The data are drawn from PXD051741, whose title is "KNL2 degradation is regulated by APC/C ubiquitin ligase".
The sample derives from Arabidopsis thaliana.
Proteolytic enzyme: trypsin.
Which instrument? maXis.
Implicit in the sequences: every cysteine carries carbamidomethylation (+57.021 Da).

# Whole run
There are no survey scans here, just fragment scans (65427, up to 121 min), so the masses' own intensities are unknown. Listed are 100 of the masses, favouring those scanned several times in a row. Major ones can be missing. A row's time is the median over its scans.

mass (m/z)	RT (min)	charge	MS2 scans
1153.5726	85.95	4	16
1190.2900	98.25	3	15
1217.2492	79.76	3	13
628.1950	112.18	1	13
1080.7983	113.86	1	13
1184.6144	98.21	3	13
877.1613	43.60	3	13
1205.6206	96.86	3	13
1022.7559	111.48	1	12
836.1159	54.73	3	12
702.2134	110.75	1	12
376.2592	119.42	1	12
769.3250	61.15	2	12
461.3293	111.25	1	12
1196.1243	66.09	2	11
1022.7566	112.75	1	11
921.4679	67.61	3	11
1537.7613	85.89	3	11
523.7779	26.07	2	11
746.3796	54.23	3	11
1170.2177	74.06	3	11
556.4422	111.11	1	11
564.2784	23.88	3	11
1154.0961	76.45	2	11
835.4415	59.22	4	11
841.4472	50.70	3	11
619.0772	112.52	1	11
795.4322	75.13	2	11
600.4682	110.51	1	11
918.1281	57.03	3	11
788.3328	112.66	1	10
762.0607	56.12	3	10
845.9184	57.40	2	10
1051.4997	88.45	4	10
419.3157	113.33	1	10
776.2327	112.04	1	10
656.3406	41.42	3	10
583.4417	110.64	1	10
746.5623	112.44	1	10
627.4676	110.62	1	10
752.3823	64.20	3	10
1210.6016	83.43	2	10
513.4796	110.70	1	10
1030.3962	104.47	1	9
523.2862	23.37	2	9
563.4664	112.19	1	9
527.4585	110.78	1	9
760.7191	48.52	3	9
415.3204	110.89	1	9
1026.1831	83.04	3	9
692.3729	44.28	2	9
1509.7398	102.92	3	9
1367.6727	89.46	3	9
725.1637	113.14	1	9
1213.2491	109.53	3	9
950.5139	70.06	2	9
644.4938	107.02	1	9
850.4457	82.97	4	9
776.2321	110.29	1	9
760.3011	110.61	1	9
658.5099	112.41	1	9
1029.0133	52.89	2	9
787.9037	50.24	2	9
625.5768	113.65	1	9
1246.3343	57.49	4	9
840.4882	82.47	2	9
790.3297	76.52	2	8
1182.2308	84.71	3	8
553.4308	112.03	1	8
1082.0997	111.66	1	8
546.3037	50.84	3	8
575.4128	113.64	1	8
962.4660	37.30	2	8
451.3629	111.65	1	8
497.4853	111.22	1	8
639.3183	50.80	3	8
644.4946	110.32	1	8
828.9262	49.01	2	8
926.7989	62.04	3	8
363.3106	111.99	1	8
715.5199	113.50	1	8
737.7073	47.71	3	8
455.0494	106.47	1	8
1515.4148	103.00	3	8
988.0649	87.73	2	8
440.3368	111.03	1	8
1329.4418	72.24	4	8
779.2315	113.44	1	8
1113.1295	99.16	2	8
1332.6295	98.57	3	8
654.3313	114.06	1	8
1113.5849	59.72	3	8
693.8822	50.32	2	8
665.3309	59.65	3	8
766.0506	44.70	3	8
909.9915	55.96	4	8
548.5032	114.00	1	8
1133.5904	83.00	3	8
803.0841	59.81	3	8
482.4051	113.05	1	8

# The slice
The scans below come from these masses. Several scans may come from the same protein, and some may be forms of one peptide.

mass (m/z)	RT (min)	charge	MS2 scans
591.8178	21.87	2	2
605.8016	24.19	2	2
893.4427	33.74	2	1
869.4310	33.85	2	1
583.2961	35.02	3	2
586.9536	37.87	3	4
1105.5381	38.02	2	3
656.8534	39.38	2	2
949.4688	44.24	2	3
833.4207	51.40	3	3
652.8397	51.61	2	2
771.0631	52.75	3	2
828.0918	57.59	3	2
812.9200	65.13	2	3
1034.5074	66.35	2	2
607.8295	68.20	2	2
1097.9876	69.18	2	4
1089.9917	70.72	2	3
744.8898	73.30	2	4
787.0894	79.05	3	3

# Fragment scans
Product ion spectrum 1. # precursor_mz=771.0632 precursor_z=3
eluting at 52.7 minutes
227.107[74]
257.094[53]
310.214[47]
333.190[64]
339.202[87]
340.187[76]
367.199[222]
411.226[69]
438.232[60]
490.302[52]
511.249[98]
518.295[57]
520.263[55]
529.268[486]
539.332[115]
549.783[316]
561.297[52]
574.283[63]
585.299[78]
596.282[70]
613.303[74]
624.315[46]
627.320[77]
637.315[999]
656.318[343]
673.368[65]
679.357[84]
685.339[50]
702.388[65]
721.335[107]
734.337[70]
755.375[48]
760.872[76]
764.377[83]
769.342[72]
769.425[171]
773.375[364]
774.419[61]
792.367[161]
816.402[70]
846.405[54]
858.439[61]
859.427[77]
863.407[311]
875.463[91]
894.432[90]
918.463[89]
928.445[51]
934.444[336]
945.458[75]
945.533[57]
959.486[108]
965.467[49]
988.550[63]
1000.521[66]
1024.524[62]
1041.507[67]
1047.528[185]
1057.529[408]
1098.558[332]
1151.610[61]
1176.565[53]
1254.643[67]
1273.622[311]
Peptide candidates:
- STATNVEIELPVPTDASNPTVR (prob. 0.90)
Protein: AP-1 complex subunit mu-2 (AP1M2, O22715)
Annotated peaks: y6 (673.368) | y8 (859.427) | y10 (1057.529) | y10++ (529.268) | y12++ (627.320) | b6 (574.283) | b8 (816.402) | b9 (945.458) | b12 (1254.643) | y10-H2O++ (520.263) | b10-NH3 (1041.507)

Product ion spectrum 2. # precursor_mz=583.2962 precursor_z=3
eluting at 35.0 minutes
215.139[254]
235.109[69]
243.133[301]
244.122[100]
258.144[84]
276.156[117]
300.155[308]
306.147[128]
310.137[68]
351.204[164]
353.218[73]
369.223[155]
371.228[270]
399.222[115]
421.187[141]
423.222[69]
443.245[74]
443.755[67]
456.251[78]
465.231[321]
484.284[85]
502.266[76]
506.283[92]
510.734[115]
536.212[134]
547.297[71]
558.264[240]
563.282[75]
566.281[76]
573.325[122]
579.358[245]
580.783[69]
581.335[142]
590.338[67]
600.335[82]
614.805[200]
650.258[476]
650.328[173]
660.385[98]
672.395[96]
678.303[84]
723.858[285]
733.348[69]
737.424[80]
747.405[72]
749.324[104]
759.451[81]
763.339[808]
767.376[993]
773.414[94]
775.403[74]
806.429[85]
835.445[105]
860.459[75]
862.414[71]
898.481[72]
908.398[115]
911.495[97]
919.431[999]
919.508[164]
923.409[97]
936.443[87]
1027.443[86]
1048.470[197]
Peptide candidates:
- TLSFAIADGSRPGNEGR (prob. 0.90)
Protein: Alanine--tRNA ligase (ALATS, P36428)
Annotated peaks: y9++ (465.231) | y11++ (558.264) | y12++ (614.805) | y13++ (650.328) | y14++ (723.858) | y15++ (767.376) | b2 (215.139) | y6-H2O++ (306.147) | b5-H2O (502.266) | int. IAD (300.155)

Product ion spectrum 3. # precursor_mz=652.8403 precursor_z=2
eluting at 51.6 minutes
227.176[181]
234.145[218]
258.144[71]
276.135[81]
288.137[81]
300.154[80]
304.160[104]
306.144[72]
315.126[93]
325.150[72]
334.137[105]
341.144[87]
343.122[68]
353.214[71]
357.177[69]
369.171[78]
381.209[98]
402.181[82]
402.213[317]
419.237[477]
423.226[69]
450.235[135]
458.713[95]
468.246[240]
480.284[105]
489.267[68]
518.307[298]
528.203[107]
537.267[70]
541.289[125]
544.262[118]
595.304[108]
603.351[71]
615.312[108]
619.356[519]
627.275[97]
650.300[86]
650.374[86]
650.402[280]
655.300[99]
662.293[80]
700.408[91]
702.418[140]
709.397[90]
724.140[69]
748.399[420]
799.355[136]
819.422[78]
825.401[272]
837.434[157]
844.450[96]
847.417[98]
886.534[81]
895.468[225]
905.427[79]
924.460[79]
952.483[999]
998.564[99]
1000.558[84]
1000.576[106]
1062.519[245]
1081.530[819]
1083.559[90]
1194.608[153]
Peptide candidates:
- (-17.03)-QIKDELDVFSK (prob. 0.99)
Protein: Alanine--tRNA ligase (ALATS, P36428)
Annotated peaks: y2 (234.145) | y3 (381.209) | y4 (480.284) | y5 (595.304) | y7 (837.434) | b3 (353.214) | b4 (468.246) | b7 (825.401) | b8 (924.460) | y7-H2O (819.422) | b4-H2O (450.235)

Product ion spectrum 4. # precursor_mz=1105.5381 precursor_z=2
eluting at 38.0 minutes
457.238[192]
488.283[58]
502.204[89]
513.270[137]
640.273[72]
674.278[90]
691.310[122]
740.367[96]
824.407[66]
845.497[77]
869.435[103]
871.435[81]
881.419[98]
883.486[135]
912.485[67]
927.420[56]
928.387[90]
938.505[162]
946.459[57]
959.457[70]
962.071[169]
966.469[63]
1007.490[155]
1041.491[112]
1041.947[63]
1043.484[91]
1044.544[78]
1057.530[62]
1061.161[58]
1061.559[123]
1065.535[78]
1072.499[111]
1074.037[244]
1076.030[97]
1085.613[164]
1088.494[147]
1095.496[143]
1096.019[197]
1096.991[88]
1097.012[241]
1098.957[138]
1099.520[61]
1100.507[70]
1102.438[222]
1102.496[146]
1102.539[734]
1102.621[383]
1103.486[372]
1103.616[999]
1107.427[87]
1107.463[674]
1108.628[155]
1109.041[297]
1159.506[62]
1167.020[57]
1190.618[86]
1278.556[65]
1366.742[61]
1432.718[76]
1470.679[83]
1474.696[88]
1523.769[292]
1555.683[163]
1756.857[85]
Peptide candidates: unknown

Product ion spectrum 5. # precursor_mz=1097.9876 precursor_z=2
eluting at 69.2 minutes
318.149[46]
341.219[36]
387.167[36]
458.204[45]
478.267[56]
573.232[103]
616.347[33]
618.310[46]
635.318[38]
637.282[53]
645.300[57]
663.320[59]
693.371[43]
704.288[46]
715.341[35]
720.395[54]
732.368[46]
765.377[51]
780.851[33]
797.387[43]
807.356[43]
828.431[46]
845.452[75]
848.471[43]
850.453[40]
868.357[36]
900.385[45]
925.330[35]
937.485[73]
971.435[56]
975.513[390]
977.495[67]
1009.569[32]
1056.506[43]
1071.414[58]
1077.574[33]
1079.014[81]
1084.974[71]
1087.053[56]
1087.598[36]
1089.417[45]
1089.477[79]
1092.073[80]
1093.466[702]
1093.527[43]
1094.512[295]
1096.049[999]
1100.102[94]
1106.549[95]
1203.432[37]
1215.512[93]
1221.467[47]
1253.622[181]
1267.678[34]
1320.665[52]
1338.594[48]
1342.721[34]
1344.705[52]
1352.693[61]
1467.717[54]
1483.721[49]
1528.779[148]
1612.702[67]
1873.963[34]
Peptide candidates:
- M(+15.99)SNYDTDVFMPIFDDIQK (prob. 0.90)
Protein: Alanine--tRNA ligase (ALATS, P36428)
Annotated peaks: y5 (618.310) | y6 (765.377) | y8 (975.513) | y9 (1106.549) | y10 (1253.622) | y11 (1352.693) | y12 (1467.717) | b9 (1089.417) | b8-NH3 (925.330) | b9-H2O (1071.414) | b10-NH3 (1203.432) | parent-NH3++ (1089.477)

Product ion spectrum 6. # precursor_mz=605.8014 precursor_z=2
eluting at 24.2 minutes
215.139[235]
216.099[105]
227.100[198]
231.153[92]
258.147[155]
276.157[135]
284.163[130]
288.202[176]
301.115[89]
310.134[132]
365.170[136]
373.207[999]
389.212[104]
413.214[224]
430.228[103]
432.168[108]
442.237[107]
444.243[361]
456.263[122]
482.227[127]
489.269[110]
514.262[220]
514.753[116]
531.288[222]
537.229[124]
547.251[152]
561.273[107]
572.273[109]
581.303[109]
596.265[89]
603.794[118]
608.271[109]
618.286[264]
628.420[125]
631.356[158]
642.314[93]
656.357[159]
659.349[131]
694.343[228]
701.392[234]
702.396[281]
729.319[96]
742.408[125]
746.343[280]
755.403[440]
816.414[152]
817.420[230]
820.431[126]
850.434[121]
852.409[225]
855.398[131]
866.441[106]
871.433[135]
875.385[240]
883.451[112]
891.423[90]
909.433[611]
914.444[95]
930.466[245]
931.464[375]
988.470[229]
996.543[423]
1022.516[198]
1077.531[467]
Peptide candidates:
- TSLGSASYAPEK (prob. 0.99)
Protein: AP-1 complex subunit mu-2 (AP1M2, O22715)
Annotated peaks: y2 (276.157) | y3 (373.207) | y4 (444.243) | y6 (694.343) | y8 (852.409) | y9 (909.433) | y10 (1022.516) | y2-H2O (258.147) | y9-H2O (891.423) | b3-H2O (284.163) | int. GSA (216.099)
Apparently also in the isolation window: TILQLQTHEK [z=2] - b2 (215.139) | y3 (413.214) | y4 (514.262) | y6 (755.403) | y8 (996.543)

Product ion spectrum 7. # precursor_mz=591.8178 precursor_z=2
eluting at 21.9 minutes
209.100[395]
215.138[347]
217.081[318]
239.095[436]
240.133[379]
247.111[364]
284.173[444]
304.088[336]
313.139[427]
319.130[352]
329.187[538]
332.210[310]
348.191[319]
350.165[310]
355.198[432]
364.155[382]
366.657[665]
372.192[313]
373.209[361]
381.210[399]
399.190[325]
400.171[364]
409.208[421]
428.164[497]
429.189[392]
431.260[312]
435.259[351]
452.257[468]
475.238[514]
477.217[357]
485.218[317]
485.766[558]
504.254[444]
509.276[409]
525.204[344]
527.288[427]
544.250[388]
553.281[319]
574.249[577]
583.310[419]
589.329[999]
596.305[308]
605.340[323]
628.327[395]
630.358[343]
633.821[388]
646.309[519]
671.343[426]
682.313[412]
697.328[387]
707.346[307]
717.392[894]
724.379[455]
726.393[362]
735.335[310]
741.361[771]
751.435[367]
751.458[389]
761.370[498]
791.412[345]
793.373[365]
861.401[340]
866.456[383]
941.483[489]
Peptide candidates:
- LQSISAMPAHK (prob. 0.90)
Protein: Nuclear pore complex protein NUP98B (NUP98B, F4ID16)
Annotated peaks: y2 (284.173) | y4 (452.257) | y5 (583.310) | y7 (741.361) | y9 (941.483) | b3 (329.187)

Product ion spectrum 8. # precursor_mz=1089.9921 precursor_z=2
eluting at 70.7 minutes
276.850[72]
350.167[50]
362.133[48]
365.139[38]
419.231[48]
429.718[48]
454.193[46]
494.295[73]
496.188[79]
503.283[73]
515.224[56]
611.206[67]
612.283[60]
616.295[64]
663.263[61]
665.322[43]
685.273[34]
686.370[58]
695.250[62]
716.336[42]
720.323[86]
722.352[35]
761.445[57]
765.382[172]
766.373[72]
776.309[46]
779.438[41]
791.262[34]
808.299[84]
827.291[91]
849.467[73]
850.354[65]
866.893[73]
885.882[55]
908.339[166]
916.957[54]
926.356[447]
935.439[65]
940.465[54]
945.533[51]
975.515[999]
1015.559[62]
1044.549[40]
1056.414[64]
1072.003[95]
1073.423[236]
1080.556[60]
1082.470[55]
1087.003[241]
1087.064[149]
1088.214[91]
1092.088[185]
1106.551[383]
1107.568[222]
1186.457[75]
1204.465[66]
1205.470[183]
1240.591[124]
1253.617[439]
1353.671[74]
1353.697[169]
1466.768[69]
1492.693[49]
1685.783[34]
Relative to scan 5, the neutral mass is about 15.99 Da lighter. Recurring here: that scan's y6, y8, y9 and y10. Moved by the same mass: scan 5's b9 to 1073.423.
Peptide candidates:
- MSNYDTDVFMPIFDDIQK (prob. 0.90)
Protein: Alanine--tRNA ligase (ALATS, P36428)
Annotated peaks: y4 (503.283) | y6 (765.382) | y8 (975.515) | y9 (1106.551) | y10 (1253.617) | b4 (496.188) | b5 (611.206) | b7 (827.291) | b8 (926.356) | b9 (1073.423) | b10 (1204.465) | b8-H2O (908.339) | b9-NH3 (1056.414) | b10-H2O (1186.457)

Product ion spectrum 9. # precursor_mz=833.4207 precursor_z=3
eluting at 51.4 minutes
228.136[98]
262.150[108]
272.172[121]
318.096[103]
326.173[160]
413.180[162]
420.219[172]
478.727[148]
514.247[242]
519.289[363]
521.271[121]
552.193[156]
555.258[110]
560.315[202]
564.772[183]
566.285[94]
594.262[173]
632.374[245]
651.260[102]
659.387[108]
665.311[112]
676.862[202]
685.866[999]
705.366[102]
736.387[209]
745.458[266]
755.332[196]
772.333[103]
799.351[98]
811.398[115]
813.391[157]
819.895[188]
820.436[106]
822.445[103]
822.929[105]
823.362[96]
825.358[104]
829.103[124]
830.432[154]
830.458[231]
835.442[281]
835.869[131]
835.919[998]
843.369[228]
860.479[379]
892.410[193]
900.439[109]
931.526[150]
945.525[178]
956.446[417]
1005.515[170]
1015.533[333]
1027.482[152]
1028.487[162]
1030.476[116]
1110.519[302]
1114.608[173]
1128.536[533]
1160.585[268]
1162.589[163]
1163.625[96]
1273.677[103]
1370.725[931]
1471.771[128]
Peptide candidates:
- AHTDM(+15.99)VTAIATPIDNADIIVSASR (prob. 0.99)
Protein: Small ribosomal subunit protein RACK1z (RACK1A, O24456)
Annotated peaks: y2 (262.150) | y4 (420.219) | y5 (519.289) | y6 (632.374) | y7 (745.458) | y8 (860.479) | y9 (931.526) | y11 (1160.585) | y12 (1273.677) | y13 (1370.725) | y13++ (685.866) | y14 (1471.771) | y14++ (736.387) | b7 (772.333) | b8 (843.369) | b9 (956.446) | b9++ (478.727) | b10 (1027.482) | b10++ (514.247) | b11 (1128.536) | b11++ (564.772) | b16++ (819.895) | b23++ (1162.589) | y13-H2O++ (676.862) | b8-H2O (825.358) | b8-H2O++ (413.180) | b11-H2O (1110.519) | int. PID (326.173) | b10 iso1 (1028.487)

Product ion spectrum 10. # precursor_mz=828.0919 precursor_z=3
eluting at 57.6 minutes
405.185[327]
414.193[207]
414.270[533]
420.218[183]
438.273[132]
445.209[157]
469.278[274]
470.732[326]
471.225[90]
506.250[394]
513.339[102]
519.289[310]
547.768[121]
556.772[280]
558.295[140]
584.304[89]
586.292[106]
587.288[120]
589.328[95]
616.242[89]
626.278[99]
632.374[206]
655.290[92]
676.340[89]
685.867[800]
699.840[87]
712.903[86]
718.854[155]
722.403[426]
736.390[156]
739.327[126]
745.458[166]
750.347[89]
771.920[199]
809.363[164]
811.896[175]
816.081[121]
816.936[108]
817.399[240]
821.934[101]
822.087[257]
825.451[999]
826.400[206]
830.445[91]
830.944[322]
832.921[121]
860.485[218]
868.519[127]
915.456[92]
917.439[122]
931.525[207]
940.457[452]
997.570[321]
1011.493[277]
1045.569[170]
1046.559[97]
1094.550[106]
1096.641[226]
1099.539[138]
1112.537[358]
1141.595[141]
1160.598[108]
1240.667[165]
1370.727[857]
Compared with scan 9, the neutral mass is about 15.99 Da lighter. Recurring here: scan 9's y6, y7, y8, y9, y11, y13, y13++ and y14++. Shifted by that mass, divided by the ion's charge: scan 9's b9 to 940.457, b9++ to 470.732, b10 to 1011.493, b10++ to 506.250, b11 to 1112.537.
Peptide candidates:
- AHTDMVTAIATPIDNADIIVSASR (prob. 0.99)
Protein: Small ribosomal subunit protein RACK1z (RACK1A, O24456)
Annotated peaks: y4 (420.218) | y5 (519.289) | y6 (632.374) | y7 (745.458) | y8 (860.485) | y9 (931.525) | y10 (1045.569) | y11 (1160.598) | y13 (1370.727) | y13++ (685.867) | y14++ (736.390) | y15++ (771.920) | b6 (655.290) | b8++ (414.193) | b9 (940.457) | b9++ (470.732) | b10 (1011.493) | b10++ (506.250) | b11 (1112.537) | b11++ (556.772) | b16++ (811.896) | b8-H2O (809.363) | b8-H2O++ (405.185) | b11-H2O++ (547.768) | b18-NH3++ (917.439) | parent-H2O+++ (822.087) | int. PIDNAD (626.278)

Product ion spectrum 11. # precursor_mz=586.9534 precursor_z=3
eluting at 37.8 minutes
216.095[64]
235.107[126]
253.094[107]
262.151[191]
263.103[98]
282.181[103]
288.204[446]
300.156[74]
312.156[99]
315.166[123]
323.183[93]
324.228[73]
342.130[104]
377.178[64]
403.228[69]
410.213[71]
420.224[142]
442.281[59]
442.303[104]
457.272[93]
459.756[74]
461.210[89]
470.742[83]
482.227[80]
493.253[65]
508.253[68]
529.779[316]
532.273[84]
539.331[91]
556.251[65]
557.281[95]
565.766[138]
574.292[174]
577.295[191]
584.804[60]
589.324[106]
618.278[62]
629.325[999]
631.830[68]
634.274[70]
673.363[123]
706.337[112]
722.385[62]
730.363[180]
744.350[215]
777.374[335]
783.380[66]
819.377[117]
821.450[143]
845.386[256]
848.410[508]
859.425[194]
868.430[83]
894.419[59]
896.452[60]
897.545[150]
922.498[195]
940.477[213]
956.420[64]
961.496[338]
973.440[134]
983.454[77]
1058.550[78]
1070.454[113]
Peptide candidates:
- FDFSHGKPVDPEDLR (prob. 0.99)
Protein: Alanine--tRNA ligase (ALATS, P36428)
Annotated peaks: y2 (288.204) | y3 (403.228) | y4 (532.273) | y5 (629.325) | y5++ (315.166) | y6 (744.350) | y8 (940.477) | y8++ (470.742) | y11++ (631.830) | b2 (263.103) | b7 (819.377) | b9++ (508.253) | b10++ (565.766) | a2 (235.107) | int. PVD (312.156) | int. HGK (323.183) | int. DPE (342.130) | int. SHGK (410.213)
Apparently also in the isolation window: LPLAAESLDSR [z=2] - y2 (262.151) | b3 (324.228) | y3 (377.178) | y5 (577.295) | y6 (706.337) | y7 (777.374) | y8 (848.410) | y9 (961.496) | y10 (1058.550)

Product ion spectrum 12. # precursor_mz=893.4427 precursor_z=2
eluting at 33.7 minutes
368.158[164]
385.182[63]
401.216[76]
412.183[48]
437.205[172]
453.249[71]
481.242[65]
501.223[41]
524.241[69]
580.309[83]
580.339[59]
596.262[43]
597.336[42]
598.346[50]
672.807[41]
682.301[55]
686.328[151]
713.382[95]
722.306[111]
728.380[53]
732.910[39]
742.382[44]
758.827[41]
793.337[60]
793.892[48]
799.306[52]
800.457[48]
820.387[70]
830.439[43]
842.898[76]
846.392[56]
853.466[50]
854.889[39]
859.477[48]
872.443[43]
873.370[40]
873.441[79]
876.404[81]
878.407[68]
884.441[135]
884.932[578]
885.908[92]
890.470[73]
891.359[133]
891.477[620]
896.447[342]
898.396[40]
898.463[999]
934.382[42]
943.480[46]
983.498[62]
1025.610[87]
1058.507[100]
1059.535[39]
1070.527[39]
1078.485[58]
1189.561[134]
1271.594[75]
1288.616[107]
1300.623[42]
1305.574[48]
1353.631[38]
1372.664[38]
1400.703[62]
Peptide candidates:
- QAGGAIVMDADATSTLHK (prob. 0.90)
Protein: Alanine--tRNA ligase (ALATS, P36428)
Annotated peaks: y8 (872.443) | y9 (943.480) | y10 (1058.507) | y11 (1189.561) | y12 (1288.616) | y16++ (793.892) | b5 (385.182) | b7 (597.336) | b8 (728.380) | b17++ (820.387) | y12-NH3 (1271.594) | b5-NH3 (368.158) | b6-NH3 (481.242) | b7-NH3 (580.309) | parent-H2O++ (884.441) | parent-NH3++ (884.932)

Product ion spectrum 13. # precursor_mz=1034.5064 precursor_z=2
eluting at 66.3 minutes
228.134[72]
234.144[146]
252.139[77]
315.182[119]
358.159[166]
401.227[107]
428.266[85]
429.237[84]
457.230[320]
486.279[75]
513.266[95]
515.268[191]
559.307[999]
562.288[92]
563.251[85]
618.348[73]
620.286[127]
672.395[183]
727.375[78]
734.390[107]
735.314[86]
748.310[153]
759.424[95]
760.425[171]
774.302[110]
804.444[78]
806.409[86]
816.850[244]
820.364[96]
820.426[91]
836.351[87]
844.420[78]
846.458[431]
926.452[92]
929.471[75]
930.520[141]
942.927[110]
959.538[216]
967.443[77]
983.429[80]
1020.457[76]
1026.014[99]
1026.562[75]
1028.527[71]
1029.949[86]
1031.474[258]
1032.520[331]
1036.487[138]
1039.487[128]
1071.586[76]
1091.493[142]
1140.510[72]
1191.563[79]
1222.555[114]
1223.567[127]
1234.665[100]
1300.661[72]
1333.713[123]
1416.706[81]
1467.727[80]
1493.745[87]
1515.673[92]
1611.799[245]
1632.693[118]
Peptide candidates:
- ELDVYDTCLLSSLPEVSK (prob. 0.99)
Protein: Ubiquitin carboxyl-terminal hydrolase 8 (UBP8, Q9C585)
Annotated peaks: y2 (234.144) | y5 (559.307) | y6 (672.395) | y7 (759.424) | y8 (846.458) | y9 (959.538) | y12 (1333.713) | y14 (1611.799) | y14++ (806.409) | b3 (358.159) | b4 (457.230) | b5 (620.286) | b6 (735.314) | b7 (836.351) | b10 (1222.555) | b9-H2O (1091.493) | parent-NH3++ (1026.014) | b10 iso1 (1223.567)

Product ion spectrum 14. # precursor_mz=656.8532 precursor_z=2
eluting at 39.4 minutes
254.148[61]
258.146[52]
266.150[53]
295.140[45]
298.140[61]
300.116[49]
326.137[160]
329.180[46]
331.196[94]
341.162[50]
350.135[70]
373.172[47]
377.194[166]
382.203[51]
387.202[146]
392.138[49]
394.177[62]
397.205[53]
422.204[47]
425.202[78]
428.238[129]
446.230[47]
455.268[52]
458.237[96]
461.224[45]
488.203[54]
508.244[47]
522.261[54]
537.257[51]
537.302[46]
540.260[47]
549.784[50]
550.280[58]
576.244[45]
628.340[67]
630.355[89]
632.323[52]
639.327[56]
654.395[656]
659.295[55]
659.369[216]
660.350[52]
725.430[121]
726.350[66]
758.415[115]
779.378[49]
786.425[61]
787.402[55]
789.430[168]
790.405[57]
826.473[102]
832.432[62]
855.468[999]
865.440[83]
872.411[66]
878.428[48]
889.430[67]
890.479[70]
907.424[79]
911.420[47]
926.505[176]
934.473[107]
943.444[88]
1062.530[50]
Peptide candidates:
- SLWAPGASTVAPR (prob. 0.90)
Protein: Ubiquitin carboxyl-terminal hydrolase 8 (UBP8, Q9C585)
Annotated peaks: y6 (630.355) | y8 (758.415) | y9 (855.468) | y9++ (428.238) | y10 (926.505) | b3 (387.202) | b4 (458.237)

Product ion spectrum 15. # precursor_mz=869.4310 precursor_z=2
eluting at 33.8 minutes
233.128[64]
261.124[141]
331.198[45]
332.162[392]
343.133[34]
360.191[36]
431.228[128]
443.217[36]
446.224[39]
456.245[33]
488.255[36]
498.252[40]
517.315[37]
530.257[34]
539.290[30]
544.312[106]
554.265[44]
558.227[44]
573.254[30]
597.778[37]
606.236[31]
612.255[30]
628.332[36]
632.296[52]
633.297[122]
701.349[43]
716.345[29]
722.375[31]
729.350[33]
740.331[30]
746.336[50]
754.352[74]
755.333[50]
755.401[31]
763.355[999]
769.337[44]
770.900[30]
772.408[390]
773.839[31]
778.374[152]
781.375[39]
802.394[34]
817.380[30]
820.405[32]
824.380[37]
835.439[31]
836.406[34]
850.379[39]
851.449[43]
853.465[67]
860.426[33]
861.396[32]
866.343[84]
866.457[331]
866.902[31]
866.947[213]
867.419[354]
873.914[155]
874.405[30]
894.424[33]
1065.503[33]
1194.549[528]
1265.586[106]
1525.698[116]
Peptide candidates:
- VIPYAPTTDTASGTESK (prob. 0.60)
Protein: Nuclear pore complex protein NUP98B (NUP98B, F4ID16), if the peptide is right
Annotated peaks: y12 (1194.549) | y12++ (597.778) | y13 (1265.586) | y13++ (633.297) | y15 (1525.698) | y15++ (763.355) | b5 (544.312) | y4-H2O (446.224) | y15-H2O++ (754.352) | parent-H2O++ (860.426) | int. PYA (332.162) | int. PYAPT (530.257)

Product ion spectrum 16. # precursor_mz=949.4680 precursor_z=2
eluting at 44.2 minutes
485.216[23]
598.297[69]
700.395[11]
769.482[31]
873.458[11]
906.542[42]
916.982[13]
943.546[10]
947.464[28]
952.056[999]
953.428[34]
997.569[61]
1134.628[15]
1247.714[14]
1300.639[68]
Peptide candidates:
- AEFHLPSITAEEATPER (prob. 0.60)
Protein: AP-1 complex subunit mu-2 (AP1M2, O22715), if the peptide is right
Annotated peaks: y12 (1300.639) | b4 (485.216) | b5 (598.297)

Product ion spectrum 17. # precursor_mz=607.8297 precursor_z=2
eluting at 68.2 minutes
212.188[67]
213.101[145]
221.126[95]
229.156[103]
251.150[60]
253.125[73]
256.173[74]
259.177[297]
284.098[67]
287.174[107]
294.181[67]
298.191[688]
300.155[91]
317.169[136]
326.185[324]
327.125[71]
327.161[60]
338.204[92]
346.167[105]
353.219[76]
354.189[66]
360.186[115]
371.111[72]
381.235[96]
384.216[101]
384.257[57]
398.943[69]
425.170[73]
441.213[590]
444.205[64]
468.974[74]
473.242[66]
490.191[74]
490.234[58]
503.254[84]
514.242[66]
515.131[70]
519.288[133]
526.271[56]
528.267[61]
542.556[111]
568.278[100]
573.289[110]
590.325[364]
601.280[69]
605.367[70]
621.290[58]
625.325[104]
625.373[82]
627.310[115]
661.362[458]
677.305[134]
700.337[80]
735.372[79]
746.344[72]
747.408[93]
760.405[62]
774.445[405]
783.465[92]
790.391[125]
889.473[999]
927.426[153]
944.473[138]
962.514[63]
Peptide candidates:
- (+26.02)-LWDLAAGVSTR (prob. 0.85)
Protein: Small ribosomal subunit protein RACK1z (RACK1A, O24456)
Annotated peaks: y5 (519.288) | y6 (590.325) | y7 (661.362) | y8 (774.445) | y9 (889.473) | b2 (326.185) | b3 (441.213) | y3-NH3 (346.167) | a2 (298.191) | int. DLA (300.155)

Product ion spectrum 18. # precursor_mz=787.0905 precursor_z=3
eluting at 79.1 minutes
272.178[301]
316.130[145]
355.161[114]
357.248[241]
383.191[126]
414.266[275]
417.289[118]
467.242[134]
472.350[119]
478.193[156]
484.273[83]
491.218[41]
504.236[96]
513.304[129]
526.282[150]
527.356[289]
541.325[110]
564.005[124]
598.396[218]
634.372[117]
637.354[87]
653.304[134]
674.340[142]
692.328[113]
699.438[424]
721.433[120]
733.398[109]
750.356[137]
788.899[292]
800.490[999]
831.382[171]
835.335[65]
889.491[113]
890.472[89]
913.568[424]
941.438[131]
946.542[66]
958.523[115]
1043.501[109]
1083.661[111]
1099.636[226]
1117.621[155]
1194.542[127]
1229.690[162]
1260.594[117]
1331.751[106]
Peptide candidates:
- SDQFKPLDVTEWLTTALGPLK (prob. 0.90)
Protein: Alanine--tRNA ligase (ALATS, P36428)
Annotated peaks: y3 (357.248) | y4 (414.266) | y5 (527.356) | y6 (598.396) | y7 (699.438) | y8 (800.490) | y9 (913.568) | y10 (1099.636) | b4 (478.193) | b11 (1260.594) | y10-H2O++ (541.325) | int. EW (316.130) | int. PLDVT (526.282)

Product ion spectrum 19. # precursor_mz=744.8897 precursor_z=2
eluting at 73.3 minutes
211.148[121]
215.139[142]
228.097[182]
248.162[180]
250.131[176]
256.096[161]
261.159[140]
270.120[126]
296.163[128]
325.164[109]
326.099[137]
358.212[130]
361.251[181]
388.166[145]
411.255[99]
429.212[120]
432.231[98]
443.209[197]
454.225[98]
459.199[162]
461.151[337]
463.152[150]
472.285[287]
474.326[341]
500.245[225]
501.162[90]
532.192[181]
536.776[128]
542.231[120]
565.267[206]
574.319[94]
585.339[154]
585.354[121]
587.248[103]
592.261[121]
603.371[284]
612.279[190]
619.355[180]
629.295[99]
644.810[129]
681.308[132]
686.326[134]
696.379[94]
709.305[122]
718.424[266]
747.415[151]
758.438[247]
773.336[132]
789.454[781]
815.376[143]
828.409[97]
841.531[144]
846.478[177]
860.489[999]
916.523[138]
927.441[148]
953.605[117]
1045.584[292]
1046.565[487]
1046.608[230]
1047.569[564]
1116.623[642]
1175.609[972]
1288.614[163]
Peptide candidates:
- EAIEWAWELLTK (prob. 0.99)
Protein: Alanine--tRNA ligase (ALATS, P36428)
Annotated peaks: y2 (248.162) | y3 (361.251) | y4 (474.326) | y5 (603.371) | y6 (789.454) | y7 (860.489) | y8 (1046.565) | y9 (1175.609) | b4 (443.209) | b5 (629.295) | y5-H2O (585.354) | b3-H2O (296.163) | int. IEW (429.212) | y8 iso1 (1047.569)

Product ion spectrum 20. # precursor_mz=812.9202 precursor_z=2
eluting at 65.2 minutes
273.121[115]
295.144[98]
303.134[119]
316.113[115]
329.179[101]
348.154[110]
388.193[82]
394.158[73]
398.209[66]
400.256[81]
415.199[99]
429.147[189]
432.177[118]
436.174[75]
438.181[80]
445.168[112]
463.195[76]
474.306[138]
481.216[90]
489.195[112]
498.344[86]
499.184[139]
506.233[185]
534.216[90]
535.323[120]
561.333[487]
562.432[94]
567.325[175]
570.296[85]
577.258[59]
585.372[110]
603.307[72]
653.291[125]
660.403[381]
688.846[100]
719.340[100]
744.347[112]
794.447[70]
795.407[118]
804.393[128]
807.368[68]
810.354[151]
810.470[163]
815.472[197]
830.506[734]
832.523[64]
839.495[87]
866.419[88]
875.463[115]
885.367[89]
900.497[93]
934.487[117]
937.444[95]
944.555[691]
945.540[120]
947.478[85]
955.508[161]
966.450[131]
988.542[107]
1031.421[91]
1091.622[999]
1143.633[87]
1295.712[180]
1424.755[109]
Peptide candidates:
- AEEGFFNGLVSSVIR (prob. 0.99)
Protein: Alanine--tRNA ligase (ALATS, P36428)
Annotated peaks: y4 (474.306) | y5 (561.333) | y6 (660.403) | y8 (830.506) | y9 (944.555) | y10 (1091.622) | y12 (1295.712) | y13 (1424.755) | b5 (534.216) | int. FF (295.144) | int. EEG (316.113)

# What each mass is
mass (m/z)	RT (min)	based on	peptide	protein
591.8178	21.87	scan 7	LQSISAMPAHK	NUP98B
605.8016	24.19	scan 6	TSLGSASYAPEK	AP1M2
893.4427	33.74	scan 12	QAGGAIVMDADATSTLHK	ALATS
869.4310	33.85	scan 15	VIPYAPTTDTASGTESK (uncertain)	NUP98B, if the peptide is right
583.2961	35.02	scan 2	TLSFAIADGSRPGNEGR	ALATS
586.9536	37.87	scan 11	FDFSHGKPVDPEDLR	ALATS
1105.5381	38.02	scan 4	no label	-
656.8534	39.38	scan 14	SLWAPGASTVAPR	UBP8
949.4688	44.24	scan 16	AEFHLPSITAEEATPER (uncertain)	AP1M2, if the peptide is right
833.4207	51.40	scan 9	AHTDM(+15.99)VTAIATPIDNADIIVSASR	RACK1A
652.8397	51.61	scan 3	(-17.03)-QIKDELDVFSK	ALATS
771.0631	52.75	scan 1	STATNVEIELPVPTDASNPTVR	AP1M2
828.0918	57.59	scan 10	AHTDMVTAIATPIDNADIIVSASR	RACK1A
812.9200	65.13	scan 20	AEEGFFNGLVSSVIR	ALATS
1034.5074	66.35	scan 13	ELDVYDTCLLSSLPEVSK	UBP8
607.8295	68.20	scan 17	(+26.02)-LWDLAAGVSTR	RACK1A
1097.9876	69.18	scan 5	M(+15.99)SNYDTDVFMPIFDDIQK	ALATS
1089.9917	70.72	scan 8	MSNYDTDVFMPIFDDIQK	ALATS
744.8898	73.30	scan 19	EAIEWAWELLTK	ALATS
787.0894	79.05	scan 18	SDQFKPLDVTEWLTTALGPLK	ALATS

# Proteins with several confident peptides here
- Scans 1 and 6: 2 peptides of AP-1 complex subunit mu-2 (AP1M2, O22715). These scans cover residues 308-341 of its 428 residues. Scan 16 may belong here too.
- Scans 2, 3, 5, 8, 11, 12, 18, 19 and 20: 8 peptides of Alanine--tRNA ligase (ALATS, P36428). These scans cover residues 167-178, 308-325, 357-373, 394-408, 511-528, 678-692, 701-711 and 946-966 of its 1003 residues.
- Scans 9, 10 and 17: 2 peptides of Small ribosomal subunit protein RACK1z (RACK1A, O24456). These scans cover residues 13-36 and 89-99 of its 327 residues.
- Scans 13 and 14: 2 peptides of Ubiquitin carboxyl-terminal hydrolase 8 (UBP8, Q9C585). These scans cover residues 337-349 and 695-712 of its 871 residues.